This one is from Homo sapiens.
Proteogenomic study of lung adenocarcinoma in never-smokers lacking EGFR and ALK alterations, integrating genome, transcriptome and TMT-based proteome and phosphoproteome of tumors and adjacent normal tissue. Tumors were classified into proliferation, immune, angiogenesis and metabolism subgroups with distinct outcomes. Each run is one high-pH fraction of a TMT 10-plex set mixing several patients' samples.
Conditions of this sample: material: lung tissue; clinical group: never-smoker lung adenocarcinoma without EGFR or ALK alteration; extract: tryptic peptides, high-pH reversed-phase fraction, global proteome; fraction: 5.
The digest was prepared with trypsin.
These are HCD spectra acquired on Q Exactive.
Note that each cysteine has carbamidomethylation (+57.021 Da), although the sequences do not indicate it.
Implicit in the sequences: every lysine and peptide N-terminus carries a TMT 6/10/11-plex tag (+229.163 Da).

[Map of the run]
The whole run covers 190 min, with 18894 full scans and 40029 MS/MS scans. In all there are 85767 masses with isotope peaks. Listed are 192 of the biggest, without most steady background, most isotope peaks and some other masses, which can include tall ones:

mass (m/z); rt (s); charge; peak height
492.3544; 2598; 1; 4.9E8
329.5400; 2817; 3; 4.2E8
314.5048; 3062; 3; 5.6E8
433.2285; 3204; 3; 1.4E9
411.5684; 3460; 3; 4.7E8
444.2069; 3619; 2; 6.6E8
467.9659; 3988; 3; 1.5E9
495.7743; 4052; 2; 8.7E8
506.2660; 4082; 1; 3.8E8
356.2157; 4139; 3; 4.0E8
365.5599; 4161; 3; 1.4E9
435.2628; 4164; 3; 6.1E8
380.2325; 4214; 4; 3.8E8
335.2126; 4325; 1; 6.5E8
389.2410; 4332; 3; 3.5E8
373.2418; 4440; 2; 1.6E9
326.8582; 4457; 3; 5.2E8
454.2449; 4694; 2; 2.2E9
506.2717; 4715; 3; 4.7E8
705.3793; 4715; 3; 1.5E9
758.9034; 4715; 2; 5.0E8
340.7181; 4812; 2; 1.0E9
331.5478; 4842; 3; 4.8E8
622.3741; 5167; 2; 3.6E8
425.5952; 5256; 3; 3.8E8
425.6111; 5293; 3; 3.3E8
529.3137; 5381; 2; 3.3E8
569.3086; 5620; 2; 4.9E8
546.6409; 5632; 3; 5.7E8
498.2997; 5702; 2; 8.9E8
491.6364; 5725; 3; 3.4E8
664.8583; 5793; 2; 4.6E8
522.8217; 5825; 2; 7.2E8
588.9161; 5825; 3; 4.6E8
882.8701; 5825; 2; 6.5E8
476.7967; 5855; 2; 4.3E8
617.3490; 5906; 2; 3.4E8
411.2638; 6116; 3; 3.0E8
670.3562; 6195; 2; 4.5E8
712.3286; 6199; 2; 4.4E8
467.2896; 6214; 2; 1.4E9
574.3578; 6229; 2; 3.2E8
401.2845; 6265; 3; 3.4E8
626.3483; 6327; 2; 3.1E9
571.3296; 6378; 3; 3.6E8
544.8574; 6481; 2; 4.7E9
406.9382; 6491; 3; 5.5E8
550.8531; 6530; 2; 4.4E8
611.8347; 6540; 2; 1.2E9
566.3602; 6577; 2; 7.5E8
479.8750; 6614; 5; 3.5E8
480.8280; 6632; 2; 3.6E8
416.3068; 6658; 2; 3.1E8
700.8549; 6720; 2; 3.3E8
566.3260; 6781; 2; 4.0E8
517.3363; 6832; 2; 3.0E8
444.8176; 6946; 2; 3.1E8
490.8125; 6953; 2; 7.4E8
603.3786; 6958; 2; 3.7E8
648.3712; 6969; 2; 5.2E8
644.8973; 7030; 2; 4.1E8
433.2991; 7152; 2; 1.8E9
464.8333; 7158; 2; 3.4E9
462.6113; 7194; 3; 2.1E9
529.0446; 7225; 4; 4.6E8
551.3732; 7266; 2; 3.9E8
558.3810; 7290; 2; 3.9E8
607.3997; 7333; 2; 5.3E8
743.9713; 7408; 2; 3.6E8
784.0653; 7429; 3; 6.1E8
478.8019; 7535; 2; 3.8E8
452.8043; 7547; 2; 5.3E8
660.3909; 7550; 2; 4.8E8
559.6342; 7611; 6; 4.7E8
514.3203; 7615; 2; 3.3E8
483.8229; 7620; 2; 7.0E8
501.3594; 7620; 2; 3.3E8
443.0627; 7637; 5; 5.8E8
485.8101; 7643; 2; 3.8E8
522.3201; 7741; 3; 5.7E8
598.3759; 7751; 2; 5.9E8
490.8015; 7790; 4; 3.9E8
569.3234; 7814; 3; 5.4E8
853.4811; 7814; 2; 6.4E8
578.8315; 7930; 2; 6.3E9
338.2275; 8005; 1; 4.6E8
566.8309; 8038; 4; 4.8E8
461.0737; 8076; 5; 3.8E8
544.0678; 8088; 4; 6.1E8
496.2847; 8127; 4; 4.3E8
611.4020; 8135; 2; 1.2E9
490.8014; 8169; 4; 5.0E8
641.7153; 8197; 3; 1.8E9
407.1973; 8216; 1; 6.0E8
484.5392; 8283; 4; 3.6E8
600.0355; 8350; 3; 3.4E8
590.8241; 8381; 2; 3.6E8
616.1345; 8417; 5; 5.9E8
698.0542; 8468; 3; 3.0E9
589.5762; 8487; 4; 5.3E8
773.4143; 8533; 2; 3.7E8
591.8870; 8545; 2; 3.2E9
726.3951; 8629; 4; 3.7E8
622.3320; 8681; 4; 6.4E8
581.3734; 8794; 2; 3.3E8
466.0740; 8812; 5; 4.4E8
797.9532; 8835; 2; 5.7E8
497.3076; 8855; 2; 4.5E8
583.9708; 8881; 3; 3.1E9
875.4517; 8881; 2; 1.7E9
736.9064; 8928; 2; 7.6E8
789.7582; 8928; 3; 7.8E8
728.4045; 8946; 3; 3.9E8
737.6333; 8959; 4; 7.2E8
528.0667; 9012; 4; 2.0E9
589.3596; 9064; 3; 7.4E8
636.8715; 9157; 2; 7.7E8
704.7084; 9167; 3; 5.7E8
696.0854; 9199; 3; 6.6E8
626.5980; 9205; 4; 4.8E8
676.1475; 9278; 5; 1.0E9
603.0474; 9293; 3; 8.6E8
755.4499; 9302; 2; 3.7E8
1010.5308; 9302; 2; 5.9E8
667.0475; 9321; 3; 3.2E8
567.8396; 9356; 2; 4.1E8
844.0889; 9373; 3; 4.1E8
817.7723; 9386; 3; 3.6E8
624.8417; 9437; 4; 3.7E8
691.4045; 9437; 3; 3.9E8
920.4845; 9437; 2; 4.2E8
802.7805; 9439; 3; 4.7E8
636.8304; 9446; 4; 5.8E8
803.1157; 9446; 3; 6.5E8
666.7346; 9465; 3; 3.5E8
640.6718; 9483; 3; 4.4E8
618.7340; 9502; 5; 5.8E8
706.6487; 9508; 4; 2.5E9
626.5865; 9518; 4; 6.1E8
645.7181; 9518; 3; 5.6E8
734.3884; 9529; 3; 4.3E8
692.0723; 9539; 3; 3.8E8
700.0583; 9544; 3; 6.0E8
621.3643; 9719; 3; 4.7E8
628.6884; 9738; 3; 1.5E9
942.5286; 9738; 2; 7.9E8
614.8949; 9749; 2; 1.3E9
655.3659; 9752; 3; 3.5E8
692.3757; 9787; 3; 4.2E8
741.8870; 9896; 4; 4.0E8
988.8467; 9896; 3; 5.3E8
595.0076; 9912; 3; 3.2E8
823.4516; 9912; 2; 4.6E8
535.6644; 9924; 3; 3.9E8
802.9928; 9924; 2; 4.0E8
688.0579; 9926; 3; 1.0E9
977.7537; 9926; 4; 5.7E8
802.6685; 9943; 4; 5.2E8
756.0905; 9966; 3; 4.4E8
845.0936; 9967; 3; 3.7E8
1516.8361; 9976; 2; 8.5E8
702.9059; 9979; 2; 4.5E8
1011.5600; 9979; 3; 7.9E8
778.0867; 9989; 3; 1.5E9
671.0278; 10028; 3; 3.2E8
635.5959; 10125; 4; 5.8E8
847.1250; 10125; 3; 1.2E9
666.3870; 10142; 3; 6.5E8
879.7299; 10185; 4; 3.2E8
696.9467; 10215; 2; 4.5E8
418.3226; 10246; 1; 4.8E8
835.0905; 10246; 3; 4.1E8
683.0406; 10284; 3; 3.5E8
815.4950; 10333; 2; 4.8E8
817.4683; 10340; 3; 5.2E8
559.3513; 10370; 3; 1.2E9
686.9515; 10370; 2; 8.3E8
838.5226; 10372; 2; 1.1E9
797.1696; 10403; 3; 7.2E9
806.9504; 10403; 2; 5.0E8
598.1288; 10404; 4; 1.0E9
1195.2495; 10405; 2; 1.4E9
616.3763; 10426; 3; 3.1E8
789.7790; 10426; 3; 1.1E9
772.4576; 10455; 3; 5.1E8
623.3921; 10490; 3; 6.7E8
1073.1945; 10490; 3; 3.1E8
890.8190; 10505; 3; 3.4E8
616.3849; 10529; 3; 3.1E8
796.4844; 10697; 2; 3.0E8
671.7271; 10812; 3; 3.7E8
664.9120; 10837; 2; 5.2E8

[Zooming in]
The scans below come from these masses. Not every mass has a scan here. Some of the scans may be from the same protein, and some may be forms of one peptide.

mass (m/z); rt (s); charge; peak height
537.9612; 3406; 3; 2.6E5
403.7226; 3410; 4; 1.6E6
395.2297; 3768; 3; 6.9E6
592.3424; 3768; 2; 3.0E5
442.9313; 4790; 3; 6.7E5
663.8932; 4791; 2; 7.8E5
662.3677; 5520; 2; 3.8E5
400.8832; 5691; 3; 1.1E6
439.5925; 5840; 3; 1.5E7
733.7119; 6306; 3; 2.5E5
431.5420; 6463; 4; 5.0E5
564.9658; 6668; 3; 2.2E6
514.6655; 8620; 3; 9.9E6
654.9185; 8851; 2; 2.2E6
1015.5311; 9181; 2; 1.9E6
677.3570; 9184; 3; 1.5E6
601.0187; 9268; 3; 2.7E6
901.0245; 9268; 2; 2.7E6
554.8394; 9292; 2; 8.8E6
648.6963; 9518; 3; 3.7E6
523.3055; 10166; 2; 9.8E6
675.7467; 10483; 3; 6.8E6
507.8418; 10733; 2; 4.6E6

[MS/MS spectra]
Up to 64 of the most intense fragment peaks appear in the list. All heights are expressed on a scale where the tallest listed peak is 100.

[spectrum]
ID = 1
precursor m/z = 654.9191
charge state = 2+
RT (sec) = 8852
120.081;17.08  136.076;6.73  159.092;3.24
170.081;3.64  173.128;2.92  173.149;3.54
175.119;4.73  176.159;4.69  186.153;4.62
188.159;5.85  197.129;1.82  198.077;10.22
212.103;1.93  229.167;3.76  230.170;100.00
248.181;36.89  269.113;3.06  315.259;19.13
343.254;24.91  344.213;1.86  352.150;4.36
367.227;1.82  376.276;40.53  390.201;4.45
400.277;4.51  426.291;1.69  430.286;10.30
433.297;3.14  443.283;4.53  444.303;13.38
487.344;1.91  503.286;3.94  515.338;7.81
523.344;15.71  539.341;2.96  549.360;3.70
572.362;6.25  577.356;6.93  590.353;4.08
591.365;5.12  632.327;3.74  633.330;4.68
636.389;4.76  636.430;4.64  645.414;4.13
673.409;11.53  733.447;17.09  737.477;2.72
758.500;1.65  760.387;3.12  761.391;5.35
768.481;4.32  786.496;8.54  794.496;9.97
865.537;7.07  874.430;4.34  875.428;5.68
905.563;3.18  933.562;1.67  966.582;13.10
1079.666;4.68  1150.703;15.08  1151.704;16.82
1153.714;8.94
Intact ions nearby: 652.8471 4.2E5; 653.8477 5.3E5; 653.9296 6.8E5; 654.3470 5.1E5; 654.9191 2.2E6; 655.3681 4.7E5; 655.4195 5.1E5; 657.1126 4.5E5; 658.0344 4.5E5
Interpretation: LTAGTLFK
Confidence in the match: 0.99
Fragment matches:
| m/z | ion |
|---|---|
| 376.276 | y1+ |
| 523.344 | y2+ |
| 636.430 | y3+ |
| 737.477 | y4+ |
| 794.496 | y5+ |
| 865.537 | y6+ |
| 966.582 | y7+ |
| 343.254 | b1+ |
| 444.303 | b2+ |
| 515.338 | b3+ |
| 572.362 | b4+ |
| 673.409 | b5+ |
| 786.496 | b6+ |
| 933.562 | b7+ |
| 426.291 | b2-H2O+ |
| 768.481 | b6-H2O+ |
| 315.259 | a1+ |
| 487.344 | a3+ |
| 645.414 | a5+ |
| 758.500 | a6+ |
| 905.563 | a7+ |
| 120.081 | imm F |
| 230.170 | tag ion |

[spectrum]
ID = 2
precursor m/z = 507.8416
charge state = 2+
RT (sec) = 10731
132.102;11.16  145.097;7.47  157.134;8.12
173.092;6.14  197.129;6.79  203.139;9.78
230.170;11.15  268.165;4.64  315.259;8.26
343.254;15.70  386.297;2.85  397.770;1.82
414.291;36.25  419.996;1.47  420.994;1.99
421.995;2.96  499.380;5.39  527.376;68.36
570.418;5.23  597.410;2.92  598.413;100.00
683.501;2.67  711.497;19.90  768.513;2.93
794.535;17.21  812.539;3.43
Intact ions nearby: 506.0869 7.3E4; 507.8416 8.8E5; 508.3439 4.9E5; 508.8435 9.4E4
Interpretation: IALALTAI
Confidence in the match: 0.75
Lower-ranked matches: LAIAITAL (prob. 0.25)
Mass alone cannot separate the I and L versions.
Fragment matches, assuming the first:
| m/z | ion |
|---|---|
| 132.102 | y1+ |
| 203.139 | y2+ |
| 343.254 | b1+ |
| 414.291 | b2+ |
| 527.376 | b3+ |
| 598.413 | b4+ |
| 711.497 | b5+ |
| 812.539 | b6+ |
| 794.535 | b6-H2O+ |
| 315.259 | a1+ |
| 386.297 | a2+ |
| 499.380 | a3+ |
| 570.418 | a4+ |
| 683.501 | a5+ |
| 145.097 | internal-TA-CO |
| 173.092 | internal-TA |
| 230.170 | tag ion |

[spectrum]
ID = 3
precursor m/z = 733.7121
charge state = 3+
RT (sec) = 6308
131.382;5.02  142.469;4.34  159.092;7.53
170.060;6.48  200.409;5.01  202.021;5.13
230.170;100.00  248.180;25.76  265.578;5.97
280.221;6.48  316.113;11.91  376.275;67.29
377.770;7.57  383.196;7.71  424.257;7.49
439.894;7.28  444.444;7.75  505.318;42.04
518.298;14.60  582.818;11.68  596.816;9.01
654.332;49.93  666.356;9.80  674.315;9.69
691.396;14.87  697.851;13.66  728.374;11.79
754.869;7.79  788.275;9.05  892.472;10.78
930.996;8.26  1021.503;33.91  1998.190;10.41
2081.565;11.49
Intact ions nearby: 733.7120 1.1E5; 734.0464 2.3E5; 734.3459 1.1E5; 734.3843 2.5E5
Interpretation: KMESEEDSNWEK
Confidence in the match: 0.99
Fragment matches:
| m/z | ion |
|---|---|
| 376.275 | y1+ |
| 505.318 | y2+ |
| 691.396 | y3+ |
| 892.472 | y5+ |
| 424.257 | b3++ |
| 596.816 | b6++ |
| 654.332 | b7++ |
| 697.851 | b8++ |
| 754.869 | b9++ |
| 159.092 | imm W |
| 230.170 | tag ion |

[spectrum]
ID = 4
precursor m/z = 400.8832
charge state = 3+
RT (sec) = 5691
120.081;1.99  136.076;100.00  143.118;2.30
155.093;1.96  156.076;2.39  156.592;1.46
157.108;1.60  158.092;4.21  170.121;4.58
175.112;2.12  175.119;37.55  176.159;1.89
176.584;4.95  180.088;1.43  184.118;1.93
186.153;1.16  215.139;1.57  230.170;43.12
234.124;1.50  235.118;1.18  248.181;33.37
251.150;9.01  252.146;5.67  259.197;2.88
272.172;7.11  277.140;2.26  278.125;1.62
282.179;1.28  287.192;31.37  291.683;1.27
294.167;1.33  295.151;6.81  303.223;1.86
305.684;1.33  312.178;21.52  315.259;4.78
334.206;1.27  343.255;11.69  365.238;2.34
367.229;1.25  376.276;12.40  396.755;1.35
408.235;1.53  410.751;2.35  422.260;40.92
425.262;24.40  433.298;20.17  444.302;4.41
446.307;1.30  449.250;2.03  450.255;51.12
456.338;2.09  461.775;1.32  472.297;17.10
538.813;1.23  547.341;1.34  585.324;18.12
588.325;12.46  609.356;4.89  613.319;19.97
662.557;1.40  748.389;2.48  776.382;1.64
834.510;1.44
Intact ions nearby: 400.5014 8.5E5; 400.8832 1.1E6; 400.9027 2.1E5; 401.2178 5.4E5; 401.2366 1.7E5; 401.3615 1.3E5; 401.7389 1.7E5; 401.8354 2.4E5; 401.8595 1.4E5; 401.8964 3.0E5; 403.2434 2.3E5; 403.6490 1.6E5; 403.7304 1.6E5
Interpretation: GYYYLHR
Confidence in the match: 0.99
Fragment matches:
| m/z | ion |
|---|---|
| 175.119 | y1+ |
| 312.178 | y2+ |
| 156.592 | y2++ |
| 425.262 | y3+ |
| 588.325 | y4+ |
| 287.192 | b1+ |
| 450.255 | b2+ |
| 613.319 | b3+ |
| 776.382 | b4+ |
| 157.108 | y1-H2O+ |
| 158.092 | y1-NH3+ |
| 294.167 | y2-H2O+ |
| 295.151 | y2-NH3+ |
| 408.235 | y3-NH3+ |
| 259.197 | a1+ |
| 422.260 | a2+ |
| 585.324 | a3+ |
| 748.389 | a4+ |
| 251.150 | internal-LH |
| 136.076 | imm Y |
| 230.170 | tag ion |

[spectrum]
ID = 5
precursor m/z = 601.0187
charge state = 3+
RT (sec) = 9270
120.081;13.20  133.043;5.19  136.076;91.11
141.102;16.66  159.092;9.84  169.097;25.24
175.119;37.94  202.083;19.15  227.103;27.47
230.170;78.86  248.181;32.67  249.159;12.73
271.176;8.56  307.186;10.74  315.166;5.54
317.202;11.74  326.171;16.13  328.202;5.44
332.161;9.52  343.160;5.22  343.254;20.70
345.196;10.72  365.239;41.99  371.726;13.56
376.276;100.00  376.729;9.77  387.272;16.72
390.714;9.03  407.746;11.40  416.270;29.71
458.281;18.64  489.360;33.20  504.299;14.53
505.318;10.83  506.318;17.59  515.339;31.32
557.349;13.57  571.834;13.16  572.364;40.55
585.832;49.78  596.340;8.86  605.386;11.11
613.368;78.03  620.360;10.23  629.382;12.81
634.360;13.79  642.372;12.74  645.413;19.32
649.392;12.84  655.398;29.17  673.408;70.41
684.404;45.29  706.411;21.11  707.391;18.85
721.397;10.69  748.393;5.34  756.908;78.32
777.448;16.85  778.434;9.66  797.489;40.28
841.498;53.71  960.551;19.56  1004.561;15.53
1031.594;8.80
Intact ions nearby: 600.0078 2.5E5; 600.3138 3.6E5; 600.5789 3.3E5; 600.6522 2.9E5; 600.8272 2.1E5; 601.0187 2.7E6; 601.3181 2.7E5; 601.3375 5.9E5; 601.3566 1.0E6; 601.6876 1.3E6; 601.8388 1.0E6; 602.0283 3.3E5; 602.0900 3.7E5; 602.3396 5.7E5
Interpretation: SVVGTPAYLAPEVLR
Confidence in the match: 0.99
Fragment matches:
| m/z | ion |
|---|---|
| 175.119 | y1+ |
| 387.272 | y3+ |
| 613.368 | y5+ |
| 307.186 | y5++ |
| 684.404 | y6+ |
| 797.489 | y7+ |
| 960.551 | y8+ |
| 1031.594 | y9+ |
| 317.202 | b1+ |
| 416.270 | b2+ |
| 515.339 | b3+ |
| 572.364 | b4+ |
| 673.408 | b5+ |
| 841.498 | b7+ |
| 1004.561 | b8+ |
| 271.176 | y2-NH3+ |
| 596.340 | y5-NH3+ |
| 655.398 | b5-H2O+ |
| 645.413 | a5+ |
| 141.102 | internal-PA-CO |
| 169.097 | internal-PA |
| 227.103 | internal-PE |
| 326.171 | internal-PEV |
| 332.161 | internal-PAY |
| 136.076 | imm Y |
| 230.170 | tag ion |

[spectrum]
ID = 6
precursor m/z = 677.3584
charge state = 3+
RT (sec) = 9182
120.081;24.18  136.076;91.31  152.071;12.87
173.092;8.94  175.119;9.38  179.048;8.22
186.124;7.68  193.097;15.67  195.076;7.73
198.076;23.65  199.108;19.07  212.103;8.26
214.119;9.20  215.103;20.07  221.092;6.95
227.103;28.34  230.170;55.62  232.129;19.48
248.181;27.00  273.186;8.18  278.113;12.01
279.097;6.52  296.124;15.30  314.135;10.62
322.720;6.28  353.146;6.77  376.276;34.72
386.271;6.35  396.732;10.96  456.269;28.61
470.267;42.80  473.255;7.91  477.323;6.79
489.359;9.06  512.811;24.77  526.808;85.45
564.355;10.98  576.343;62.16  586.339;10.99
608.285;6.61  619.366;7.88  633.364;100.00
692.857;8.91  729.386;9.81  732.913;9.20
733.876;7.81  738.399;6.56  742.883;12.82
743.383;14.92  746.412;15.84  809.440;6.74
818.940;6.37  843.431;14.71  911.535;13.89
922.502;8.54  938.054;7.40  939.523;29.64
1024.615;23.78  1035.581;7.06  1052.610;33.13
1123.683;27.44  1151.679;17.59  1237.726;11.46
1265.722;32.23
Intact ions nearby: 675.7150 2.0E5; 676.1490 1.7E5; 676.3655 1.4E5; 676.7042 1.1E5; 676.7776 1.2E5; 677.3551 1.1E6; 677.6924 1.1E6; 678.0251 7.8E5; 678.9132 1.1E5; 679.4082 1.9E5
Interpretation: RVYGSFLVNPESGYNV
Confidence in the match: 0.99
Fragment matches:
| m/z | ion |
|---|---|
| 232.129 | y2+ |
| 386.271 | b1+ |
| 396.732 | b5++ |
| 939.523 | b6+ |
| 470.267 | b6++ |
| 1052.610 | b7+ |
| 526.808 | b7++ |
| 1151.679 | b8+ |
| 576.343 | b8++ |
| 1265.722 | b9+ |
| 633.364 | b9++ |
| 746.412 | b11++ |
| 214.119 | y2-H2O+ |
| 215.103 | y2-NH3+ |
| 922.502 | b6-NH3+ |
| 1035.581 | b7-NH3+ |
| 809.440 | b13-H2O++ |
| 911.535 | a6+ |
| 1024.615 | a7+ |
| 1123.683 | a8+ |
| 1237.726 | a9+ |
| 193.097 | internal-YG-CO |
| 199.108 | internal-PE-CO |
| 212.103 | internal-NP |
| 221.092 | internal-YG |
| 227.103 | internal-PE |
| 278.113 | internal-YN |
| 296.124 | internal-PES-H2O |
| 314.135 | internal-PES |
| 120.081 | imm F |
| 136.076 | imm Y |
| 230.170 | tag ion |

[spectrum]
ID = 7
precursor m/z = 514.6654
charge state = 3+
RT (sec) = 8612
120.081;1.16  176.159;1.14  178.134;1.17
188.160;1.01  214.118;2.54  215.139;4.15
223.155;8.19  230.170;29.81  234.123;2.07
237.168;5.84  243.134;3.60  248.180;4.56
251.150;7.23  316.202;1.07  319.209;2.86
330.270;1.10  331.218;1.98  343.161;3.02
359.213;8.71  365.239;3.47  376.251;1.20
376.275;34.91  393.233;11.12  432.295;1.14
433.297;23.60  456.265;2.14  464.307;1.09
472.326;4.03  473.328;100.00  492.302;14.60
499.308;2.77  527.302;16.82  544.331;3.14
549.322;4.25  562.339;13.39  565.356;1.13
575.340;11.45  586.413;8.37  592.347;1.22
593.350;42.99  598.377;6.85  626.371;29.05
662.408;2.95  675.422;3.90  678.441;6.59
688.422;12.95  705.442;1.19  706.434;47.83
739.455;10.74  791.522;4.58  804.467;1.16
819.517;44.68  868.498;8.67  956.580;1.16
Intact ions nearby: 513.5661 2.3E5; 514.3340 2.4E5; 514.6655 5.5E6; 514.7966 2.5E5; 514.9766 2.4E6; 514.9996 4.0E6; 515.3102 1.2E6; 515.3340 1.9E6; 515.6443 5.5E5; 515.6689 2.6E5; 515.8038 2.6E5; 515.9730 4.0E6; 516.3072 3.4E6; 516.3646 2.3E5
Interpretation: YVTILHLPK
Confidence in the match: 0.99
Fragment matches:
| m/z | ion |
|---|---|
| 376.275 | y1+ |
| 473.328 | y2+ |
| 237.168 | y2++ |
| 586.413 | y3+ |
| 393.233 | b1+ |
| 492.302 | b2+ |
| 593.350 | b3+ |
| 706.434 | b4+ |
| 819.517 | b5+ |
| 956.580 | b6+ |
| 575.340 | b3-H2O+ |
| 688.422 | b4-H2O+ |
| 365.239 | a1+ |
| 464.307 | a2+ |
| 565.356 | a3+ |
| 678.441 | a4+ |
| 791.522 | a5+ |
| 215.139 | internal-TI |
| 223.155 | internal-LH-CO |
| 251.150 | internal-LH |
| 230.170 | tag ion |
Likely interfering peptide: EPAVLELEGK [z=3] - y2+ 433.297, b2+ 456.265, b3+ 527.302, y3+ 562.339, b4+ 626.371, y4+ 675.422, b5+ 739.455, y5+ 804.467, b6+ 868.498

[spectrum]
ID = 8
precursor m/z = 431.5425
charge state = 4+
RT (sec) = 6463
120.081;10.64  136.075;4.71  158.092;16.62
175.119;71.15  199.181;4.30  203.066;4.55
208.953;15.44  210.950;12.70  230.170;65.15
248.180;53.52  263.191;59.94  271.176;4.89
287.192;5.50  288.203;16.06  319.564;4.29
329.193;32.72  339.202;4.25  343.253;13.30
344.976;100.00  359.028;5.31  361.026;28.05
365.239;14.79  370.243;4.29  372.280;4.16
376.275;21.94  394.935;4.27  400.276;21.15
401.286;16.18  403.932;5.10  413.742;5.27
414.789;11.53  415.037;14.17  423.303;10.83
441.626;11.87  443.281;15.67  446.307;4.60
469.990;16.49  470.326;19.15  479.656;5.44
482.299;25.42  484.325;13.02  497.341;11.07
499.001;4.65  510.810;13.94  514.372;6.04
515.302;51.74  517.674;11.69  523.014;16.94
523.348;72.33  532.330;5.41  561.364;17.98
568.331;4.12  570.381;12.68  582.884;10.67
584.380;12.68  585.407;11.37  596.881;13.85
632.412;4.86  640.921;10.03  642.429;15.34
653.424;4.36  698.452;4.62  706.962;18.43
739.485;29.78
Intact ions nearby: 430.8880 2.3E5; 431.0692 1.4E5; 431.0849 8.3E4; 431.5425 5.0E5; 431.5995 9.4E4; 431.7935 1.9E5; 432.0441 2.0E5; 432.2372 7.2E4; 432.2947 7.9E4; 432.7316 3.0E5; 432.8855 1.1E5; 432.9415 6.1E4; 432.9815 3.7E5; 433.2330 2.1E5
Interpretation: GLAKRPGALLLR
Confidence in the match: 0.99
Fragment matches:
| m/z | ion |
|---|---|
| 175.119 | y1+ |
| 288.203 | y2+ |
| 401.286 | y3+ |
| 514.372 | y4+ |
| 585.407 | y5+ |
| 642.429 | y6+ |
| 739.485 | y7+ |
| 370.243 | y7++ |
| 479.656 | y11+++ |
| 287.192 | b1+ |
| 400.276 | b2+ |
| 414.789 | b4++ |
| 403.932 | b8+++ |
| 441.626 | b9+++ |
| 158.092 | y1-NH3+ |
| 271.176 | y2-NH3+ |
| 497.341 | y4-NH3+ |
| 484.325 | b5-NH3++ |
| 561.364 | b7-NH3++ |
| 596.881 | b8-NH3++ |
| 653.424 | b9-NH3++ |
| 372.280 | a2+ |
| 339.202 | internal-PGAL |
| 230.170 | tag ion |

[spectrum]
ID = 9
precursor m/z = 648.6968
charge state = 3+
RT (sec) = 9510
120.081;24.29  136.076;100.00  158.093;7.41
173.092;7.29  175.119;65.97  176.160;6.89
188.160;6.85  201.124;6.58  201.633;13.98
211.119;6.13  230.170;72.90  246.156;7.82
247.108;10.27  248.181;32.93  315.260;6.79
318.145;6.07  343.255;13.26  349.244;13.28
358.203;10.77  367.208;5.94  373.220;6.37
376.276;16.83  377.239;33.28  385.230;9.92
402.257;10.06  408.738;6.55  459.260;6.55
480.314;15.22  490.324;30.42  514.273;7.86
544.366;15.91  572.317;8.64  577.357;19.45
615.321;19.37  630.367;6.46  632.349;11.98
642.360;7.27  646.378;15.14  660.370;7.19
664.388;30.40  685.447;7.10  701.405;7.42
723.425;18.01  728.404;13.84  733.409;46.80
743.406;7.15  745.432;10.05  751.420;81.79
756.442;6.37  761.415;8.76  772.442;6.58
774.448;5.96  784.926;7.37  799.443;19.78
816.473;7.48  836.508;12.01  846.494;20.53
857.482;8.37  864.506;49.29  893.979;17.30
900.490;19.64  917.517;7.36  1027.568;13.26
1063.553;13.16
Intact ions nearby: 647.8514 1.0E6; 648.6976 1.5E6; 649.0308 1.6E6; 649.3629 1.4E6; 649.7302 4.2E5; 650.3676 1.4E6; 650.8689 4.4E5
Interpretation: FLSSSLYTALTEARR
Confidence in the match: 0.99
Fragment matches:
| m/z | ion |
|---|---|
| 175.119 | y1+ |
| 402.257 | y3+ |
| 201.633 | y3++ |
| 632.349 | y5+ |
| 745.432 | y6+ |
| 373.220 | y6++ |
| 816.473 | y7+ |
| 408.738 | y7++ |
| 917.517 | y8+ |
| 459.260 | y8++ |
| 377.239 | b1+ |
| 490.324 | b2+ |
| 577.357 | b3+ |
| 664.388 | b4+ |
| 751.420 | b5+ |
| 864.506 | b6+ |
| 1027.568 | b7+ |
| 158.093 | y1-NH3+ |
| 385.230 | y3-NH3+ |
| 514.273 | y4-NH3+ |
| 615.321 | y5-NH3+ |
| 728.404 | y6-NH3+ |
| 799.443 | y7-NH3+ |
| 900.490 | y8-NH3+ |
| 1063.553 | y9-NH3+ |
| 646.378 | b4-H2O+ |
| 733.409 | b5-H2O+ |
| 846.494 | b6-H2O+ |
| 349.244 | a1+ |
| 723.425 | a5+ |
| 836.508 | a6+ |
| 173.092 | internal-TA |
| 201.124 | internal-LS |
| 120.081 | imm F |
| 136.076 | imm Y |
| 230.170 | tag ion |

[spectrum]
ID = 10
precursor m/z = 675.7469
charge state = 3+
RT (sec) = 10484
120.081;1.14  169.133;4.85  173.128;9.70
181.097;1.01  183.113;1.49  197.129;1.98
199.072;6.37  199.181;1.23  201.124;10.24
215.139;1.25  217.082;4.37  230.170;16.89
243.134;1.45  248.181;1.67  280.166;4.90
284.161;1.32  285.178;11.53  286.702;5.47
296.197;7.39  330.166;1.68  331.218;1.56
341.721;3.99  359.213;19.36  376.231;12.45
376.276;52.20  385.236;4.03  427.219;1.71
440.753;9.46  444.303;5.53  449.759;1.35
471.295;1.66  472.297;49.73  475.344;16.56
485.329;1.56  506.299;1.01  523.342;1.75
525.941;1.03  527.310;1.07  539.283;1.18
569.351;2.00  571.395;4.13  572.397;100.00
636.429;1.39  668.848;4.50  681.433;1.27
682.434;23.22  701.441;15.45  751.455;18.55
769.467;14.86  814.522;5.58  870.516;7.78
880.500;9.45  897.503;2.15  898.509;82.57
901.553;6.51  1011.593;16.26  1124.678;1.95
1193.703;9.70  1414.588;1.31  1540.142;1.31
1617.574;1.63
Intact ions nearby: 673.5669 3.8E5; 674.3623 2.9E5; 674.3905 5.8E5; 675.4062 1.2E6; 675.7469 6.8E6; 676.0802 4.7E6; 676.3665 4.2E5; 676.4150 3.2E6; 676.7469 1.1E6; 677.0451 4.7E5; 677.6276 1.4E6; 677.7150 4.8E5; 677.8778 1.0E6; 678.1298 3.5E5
Interpretation: EIPLSEILSLEPVK
Confidence in the match: 0.99
Fragment matches:
| m/z | ion |
|---|---|
| 376.276 | y1+ |
| 475.344 | y2+ |
| 572.397 | y3+ |
| 286.702 | y3++ |
| 701.441 | y4+ |
| 814.522 | y5+ |
| 901.553 | y6+ |
| 359.213 | b1+ |
| 472.297 | b2+ |
| 569.351 | b3+ |
| 682.434 | b4+ |
| 769.467 | b5+ |
| 898.509 | b6+ |
| 1011.593 | b7+ |
| 1124.678 | b8+ |
| 751.455 | b5-H2O+ |
| 880.500 | b6-H2O+ |
| 1193.703 | b9-H2O+ |
| 331.218 | a1+ |
| 444.303 | a2+ |
| 870.516 | a6+ |
| 169.133 | internal-PV-CO |
| 173.128 | internal-LS-CO |
| 183.113 | internal-LS-H2O |
| 197.129 | internal-PV |
| 199.072 | internal-SE-H2O |
| 201.124 | internal-LS |
| 215.139 | internal-EI-CO |
| 217.082 | internal-SE |
| 243.134 | internal-EI |
| 330.166 | internal-LSE |
| 427.219 | internal-PLSE |
| 230.170 | tag ion |

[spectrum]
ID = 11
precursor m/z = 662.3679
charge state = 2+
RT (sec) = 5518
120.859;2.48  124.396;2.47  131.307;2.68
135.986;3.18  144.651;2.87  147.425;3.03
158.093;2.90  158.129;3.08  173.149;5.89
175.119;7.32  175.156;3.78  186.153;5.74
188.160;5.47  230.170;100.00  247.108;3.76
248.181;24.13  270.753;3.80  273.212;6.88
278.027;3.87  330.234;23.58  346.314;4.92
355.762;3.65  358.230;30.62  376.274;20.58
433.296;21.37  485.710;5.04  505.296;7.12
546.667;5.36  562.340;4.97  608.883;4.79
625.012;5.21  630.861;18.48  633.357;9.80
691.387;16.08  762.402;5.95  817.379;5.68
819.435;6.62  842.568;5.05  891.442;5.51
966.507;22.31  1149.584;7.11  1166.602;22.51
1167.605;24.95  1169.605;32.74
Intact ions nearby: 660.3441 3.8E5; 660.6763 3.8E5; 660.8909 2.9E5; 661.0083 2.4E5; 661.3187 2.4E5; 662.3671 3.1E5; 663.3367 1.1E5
Interpretation: QFQEEGK
Confidence in the match: 0.99
Fragment matches:
| m/z | ion |
|---|---|
| 376.274 | y1+ |
| 433.296 | y2+ |
| 562.340 | y3+ |
| 691.387 | y4+ |
| 819.435 | y5+ |
| 966.507 | y6+ |
| 358.230 | b1+ |
| 505.296 | b2+ |
| 633.357 | b3+ |
| 762.402 | b4+ |
| 891.442 | b5+ |
| 330.234 | a1+ |
| 230.170 | tag ion |

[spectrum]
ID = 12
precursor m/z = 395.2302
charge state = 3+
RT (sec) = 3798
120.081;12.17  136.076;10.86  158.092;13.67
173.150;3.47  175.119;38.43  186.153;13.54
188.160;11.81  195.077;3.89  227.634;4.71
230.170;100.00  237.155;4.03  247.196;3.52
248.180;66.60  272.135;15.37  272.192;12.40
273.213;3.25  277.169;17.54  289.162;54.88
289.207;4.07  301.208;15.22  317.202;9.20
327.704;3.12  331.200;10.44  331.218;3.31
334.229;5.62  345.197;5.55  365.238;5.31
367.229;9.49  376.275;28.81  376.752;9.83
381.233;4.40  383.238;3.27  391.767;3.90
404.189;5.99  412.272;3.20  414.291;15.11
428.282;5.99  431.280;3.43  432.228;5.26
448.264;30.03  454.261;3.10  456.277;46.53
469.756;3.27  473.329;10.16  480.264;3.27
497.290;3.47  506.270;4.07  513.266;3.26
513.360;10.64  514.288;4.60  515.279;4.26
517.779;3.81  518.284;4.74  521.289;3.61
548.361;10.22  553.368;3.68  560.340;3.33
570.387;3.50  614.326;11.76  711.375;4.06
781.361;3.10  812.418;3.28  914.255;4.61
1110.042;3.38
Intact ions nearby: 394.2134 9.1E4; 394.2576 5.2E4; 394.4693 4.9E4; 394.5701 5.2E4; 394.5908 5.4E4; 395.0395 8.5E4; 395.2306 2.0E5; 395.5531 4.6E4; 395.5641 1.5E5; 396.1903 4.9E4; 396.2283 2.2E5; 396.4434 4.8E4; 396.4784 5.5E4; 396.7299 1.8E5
Interpretation: SRPPLDNR
Confidence in the match: 0.99
Fragment matches:
| m/z | ion |
|---|---|
| 175.119 | y1+ |
| 289.162 | y2+ |
| 404.189 | y3+ |
| 614.326 | y5+ |
| 711.375 | y6+ |
| 317.202 | b1+ |
| 237.155 | b2++ |
| 448.264 | b6++ |
| 158.092 | y1-NH3+ |
| 272.135 | y2-NH3+ |
| 456.277 | b2-NH3+ |
| 277.169 | b3-NH3++ |
| 289.207 | a1+ |
| 230.170 | tag ion |

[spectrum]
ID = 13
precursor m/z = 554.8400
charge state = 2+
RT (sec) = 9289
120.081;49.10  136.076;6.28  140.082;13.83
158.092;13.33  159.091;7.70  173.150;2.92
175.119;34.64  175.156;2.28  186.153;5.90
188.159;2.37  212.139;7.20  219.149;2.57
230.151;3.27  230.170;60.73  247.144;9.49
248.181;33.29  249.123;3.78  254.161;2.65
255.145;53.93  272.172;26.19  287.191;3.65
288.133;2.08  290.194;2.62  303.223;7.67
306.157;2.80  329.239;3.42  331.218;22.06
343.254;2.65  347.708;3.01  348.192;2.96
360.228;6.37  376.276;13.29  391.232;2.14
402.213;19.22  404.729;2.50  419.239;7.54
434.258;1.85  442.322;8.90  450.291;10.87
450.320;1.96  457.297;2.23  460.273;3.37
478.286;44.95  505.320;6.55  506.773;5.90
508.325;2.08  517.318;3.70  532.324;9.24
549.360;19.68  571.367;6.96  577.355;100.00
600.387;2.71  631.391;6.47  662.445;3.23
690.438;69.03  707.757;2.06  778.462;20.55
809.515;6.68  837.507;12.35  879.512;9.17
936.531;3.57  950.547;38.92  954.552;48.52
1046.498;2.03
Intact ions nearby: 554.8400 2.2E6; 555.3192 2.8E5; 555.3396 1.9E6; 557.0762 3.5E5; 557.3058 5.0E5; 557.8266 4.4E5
Interpretation: TFVLFPR
Confidence in the match: 0.99
Fragment matches:
| m/z | ion |
|---|---|
| 175.119 | y1+ |
| 272.172 | y2+ |
| 419.239 | y3+ |
| 532.324 | y4+ |
| 631.391 | y5+ |
| 778.462 | y6+ |
| 331.218 | b1+ |
| 478.286 | b2+ |
| 577.355 | b3+ |
| 690.438 | b4+ |
| 837.507 | b5+ |
| 158.092 | y1-NH3+ |
| 254.161 | y2-H2O+ |
| 255.145 | y2-NH3+ |
| 402.213 | y3-NH3+ |
| 460.273 | b2-H2O+ |
| 303.223 | a1+ |
| 450.291 | a2+ |
| 549.360 | a3+ |
| 662.445 | a4+ |
| 809.515 | a5+ |
| 219.149 | internal-FV-CO |
| 247.144 | internal-FV |
| 360.228 | internal-FVL |
| 120.081 | imm F |
| 230.170 | tag ion |

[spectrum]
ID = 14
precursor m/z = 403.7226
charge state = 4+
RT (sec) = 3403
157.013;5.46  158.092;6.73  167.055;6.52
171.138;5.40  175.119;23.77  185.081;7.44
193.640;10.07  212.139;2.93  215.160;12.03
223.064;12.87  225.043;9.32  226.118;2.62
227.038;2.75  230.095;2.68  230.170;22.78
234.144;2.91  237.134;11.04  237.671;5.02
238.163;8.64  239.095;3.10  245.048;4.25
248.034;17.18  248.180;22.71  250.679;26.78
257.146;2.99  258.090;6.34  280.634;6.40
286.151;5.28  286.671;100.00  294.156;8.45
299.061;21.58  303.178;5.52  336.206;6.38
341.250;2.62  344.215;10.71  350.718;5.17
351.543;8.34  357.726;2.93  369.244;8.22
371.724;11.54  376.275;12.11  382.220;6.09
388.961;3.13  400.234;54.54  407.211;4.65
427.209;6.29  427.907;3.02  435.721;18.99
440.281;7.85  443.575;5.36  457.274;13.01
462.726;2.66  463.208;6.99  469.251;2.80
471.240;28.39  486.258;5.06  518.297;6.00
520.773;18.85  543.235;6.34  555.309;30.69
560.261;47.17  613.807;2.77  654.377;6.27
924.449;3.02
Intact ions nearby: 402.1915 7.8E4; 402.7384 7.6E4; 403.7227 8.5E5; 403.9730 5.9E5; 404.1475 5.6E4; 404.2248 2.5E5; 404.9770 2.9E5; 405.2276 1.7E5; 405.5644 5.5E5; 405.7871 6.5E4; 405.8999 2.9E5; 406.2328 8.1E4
Interpretation: RADVAGPRPCQR
Confidence in the match: 0.99
Fragment matches:
| m/z | ion |
|---|---|
| 175.119 | y1+ |
| 303.178 | y2+ |
| 463.208 | y3+ |
| 560.261 | y4+ |
| 280.634 | y4++ |
| 407.211 | y6++ |
| 435.721 | y7++ |
| 471.240 | y8++ |
| 520.773 | y9++ |
| 613.807 | y11++ |
| 193.640 | b1++ |
| 286.671 | b3++ |
| 336.206 | b4++ |
| 371.724 | b5++ |
| 400.234 | b6++ |
| 351.543 | b8+++ |
| 158.092 | y1-NH3+ |
| 286.151 | y2-NH3+ |
| 543.235 | y4-NH3+ |
| 427.209 | y7-NH3++ |
| 924.449 | y8-NH3+ |
| 462.726 | y8-NH3++ |
| 440.281 | b2-NH3+ |
| 555.309 | b3-NH3+ |
| 654.377 | b4-NH3+ |
| 518.297 | b8-NH3++ |
| 226.118 | internal-AGP |
| 230.095 | internal-PC-CO |
| 258.090 | internal-PC |
| 382.220 | internal-AGPR |
| 230.170 | tag ion |

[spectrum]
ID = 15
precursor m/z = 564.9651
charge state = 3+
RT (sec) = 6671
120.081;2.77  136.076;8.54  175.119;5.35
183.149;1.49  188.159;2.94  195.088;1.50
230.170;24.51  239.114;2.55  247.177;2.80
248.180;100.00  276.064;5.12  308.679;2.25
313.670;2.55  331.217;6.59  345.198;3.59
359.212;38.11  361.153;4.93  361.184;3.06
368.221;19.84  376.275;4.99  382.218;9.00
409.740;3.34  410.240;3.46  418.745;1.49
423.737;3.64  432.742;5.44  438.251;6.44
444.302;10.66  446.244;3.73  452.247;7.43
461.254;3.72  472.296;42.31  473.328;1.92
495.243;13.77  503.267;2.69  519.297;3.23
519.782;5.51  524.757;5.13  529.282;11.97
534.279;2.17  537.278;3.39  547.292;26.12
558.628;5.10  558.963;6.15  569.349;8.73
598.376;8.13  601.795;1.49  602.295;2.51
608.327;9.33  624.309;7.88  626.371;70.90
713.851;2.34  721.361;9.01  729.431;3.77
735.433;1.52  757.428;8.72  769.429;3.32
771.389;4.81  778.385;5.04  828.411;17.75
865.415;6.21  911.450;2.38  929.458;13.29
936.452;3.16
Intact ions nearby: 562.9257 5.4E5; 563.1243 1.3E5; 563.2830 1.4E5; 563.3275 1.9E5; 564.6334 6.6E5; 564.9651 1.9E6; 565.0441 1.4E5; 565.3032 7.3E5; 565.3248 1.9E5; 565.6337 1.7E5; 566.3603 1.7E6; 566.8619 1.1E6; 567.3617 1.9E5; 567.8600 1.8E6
Interpretation: ESTPLASGPSSFQR
Confidence in the match: 0.99
Fragment matches:
| m/z | ion |
|---|---|
| 175.119 | y1+ |
| 537.278 | y4+ |
| 624.309 | y5+ |
| 721.361 | y6+ |
| 361.184 | y6++ |
| 778.385 | y7+ |
| 865.415 | y8+ |
| 936.452 | y9+ |
| 359.212 | b1+ |
| 446.244 | b2+ |
| 547.292 | b3+ |
| 757.428 | b5+ |
| 529.282 | b3-H2O+ |
| 331.217 | a1+ |
| 519.297 | a3+ |
| 729.431 | a5+ |
| 558.963 | precursor-H2O+++ |
| 120.081 | imm F |
| 230.170 | tag ion |

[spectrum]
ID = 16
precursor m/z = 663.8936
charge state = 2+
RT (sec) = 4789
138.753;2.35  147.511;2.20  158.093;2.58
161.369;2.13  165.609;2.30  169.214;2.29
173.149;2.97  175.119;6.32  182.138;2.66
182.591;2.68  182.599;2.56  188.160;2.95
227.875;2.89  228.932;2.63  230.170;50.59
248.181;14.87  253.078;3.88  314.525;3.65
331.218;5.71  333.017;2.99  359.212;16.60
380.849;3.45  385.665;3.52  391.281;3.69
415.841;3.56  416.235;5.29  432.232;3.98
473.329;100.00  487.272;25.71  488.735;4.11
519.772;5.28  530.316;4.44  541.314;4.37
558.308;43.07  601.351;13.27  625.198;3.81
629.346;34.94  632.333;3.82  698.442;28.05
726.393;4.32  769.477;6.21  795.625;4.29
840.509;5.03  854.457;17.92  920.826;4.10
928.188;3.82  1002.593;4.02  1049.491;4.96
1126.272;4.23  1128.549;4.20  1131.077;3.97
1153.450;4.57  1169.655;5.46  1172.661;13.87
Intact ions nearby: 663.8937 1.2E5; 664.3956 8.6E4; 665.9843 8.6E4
Interpretation: EGAAAPQPK
Confidence in the match: 0.99
Fragment matches:
| m/z | ion |
|---|---|
| 473.329 | y2+ |
| 698.442 | y4+ |
| 769.477 | y5+ |
| 840.509 | y6+ |
| 359.212 | b1+ |
| 416.235 | b2+ |
| 487.272 | b3+ |
| 558.308 | b4+ |
| 629.346 | b5+ |
| 726.393 | b6+ |
| 854.457 | b7+ |
| 331.218 | a1+ |
| 530.316 | a4+ |
| 601.351 | a5+ |
| 230.170 | tag ion |

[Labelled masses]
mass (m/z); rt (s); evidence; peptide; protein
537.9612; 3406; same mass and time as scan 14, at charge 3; RADVAGPRPCQR; SMTN
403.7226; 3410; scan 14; RADVAGPRPCQR; SMTN
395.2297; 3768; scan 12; SRPPLDNR; MYO1G
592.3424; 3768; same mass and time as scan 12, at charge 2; SRPPLDNR; MYO1G
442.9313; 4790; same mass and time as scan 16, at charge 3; EGAAAPQPK; RHBDF1
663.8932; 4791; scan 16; EGAAAPQPK; RHBDF1
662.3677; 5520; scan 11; QFQEEGK; ARPC2
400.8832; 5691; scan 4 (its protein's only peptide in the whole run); GYYYLHR; CTSF (rests on one peptide)
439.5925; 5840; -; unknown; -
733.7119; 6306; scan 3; KMESEEDSNWEK; GOLPH3L
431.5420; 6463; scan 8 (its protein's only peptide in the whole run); GLAKRPGALLLR; TAPBP (rests on one peptide)
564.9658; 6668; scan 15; ESTPLASGPSSFQR; SMTN
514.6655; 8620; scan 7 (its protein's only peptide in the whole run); YVTILHLPK; GZMA (rests on one peptide)
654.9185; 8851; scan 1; LTAGTLFK; MYO1G
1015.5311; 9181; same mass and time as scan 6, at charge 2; RVYGSFLVNPESGYNV; ARPC2
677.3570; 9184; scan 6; RVYGSFLVNPESGYNV; ARPC2
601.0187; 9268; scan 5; SVVGTPAYLAPEVLR; PRKD1 (or a close relative)
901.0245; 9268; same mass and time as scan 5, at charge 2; SVVGTPAYLAPEVLR; PRKD1 (or a close relative)
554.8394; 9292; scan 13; TFVLFPR; ARPC2
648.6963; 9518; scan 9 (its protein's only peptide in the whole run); FLSSSLYTALTEARR; MAN2A1 (rests on one peptide)
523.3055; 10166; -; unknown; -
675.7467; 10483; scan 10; EIPLSEILSLEPVK; PRKD1
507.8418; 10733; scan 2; IALALTAI (I or L uncertain); SRRM2 (or a close relative)

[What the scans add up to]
- Scans 1 and 12: 2 peptides of Unconventional myosin-Ig (MYO1G, B0I1T2). These scans cover residues 574-581 and 946-953 of its 1018 residues.
- Scans 5 and 10: 2 peptides of Serine/threonine-protein kinase D1 (PRKD1, Q15139). These scans cover residues 465-478 and 742-756 of its 912 residues. 1 of the peptides could also come from a close relative.
- Scans 6, 11 and 13: 3 peptides of Actin-related protein 2/3 complex subunit 2 (ARPC2, O15144). These scans cover residues 78-93, 130-136 and 224-230 of its 300 residues.
- Scans 14 and 15: 2 peptides of Smoothelin (SMTN, P53814). These scans cover residues 287-298 and 313-326 of its 917 residues.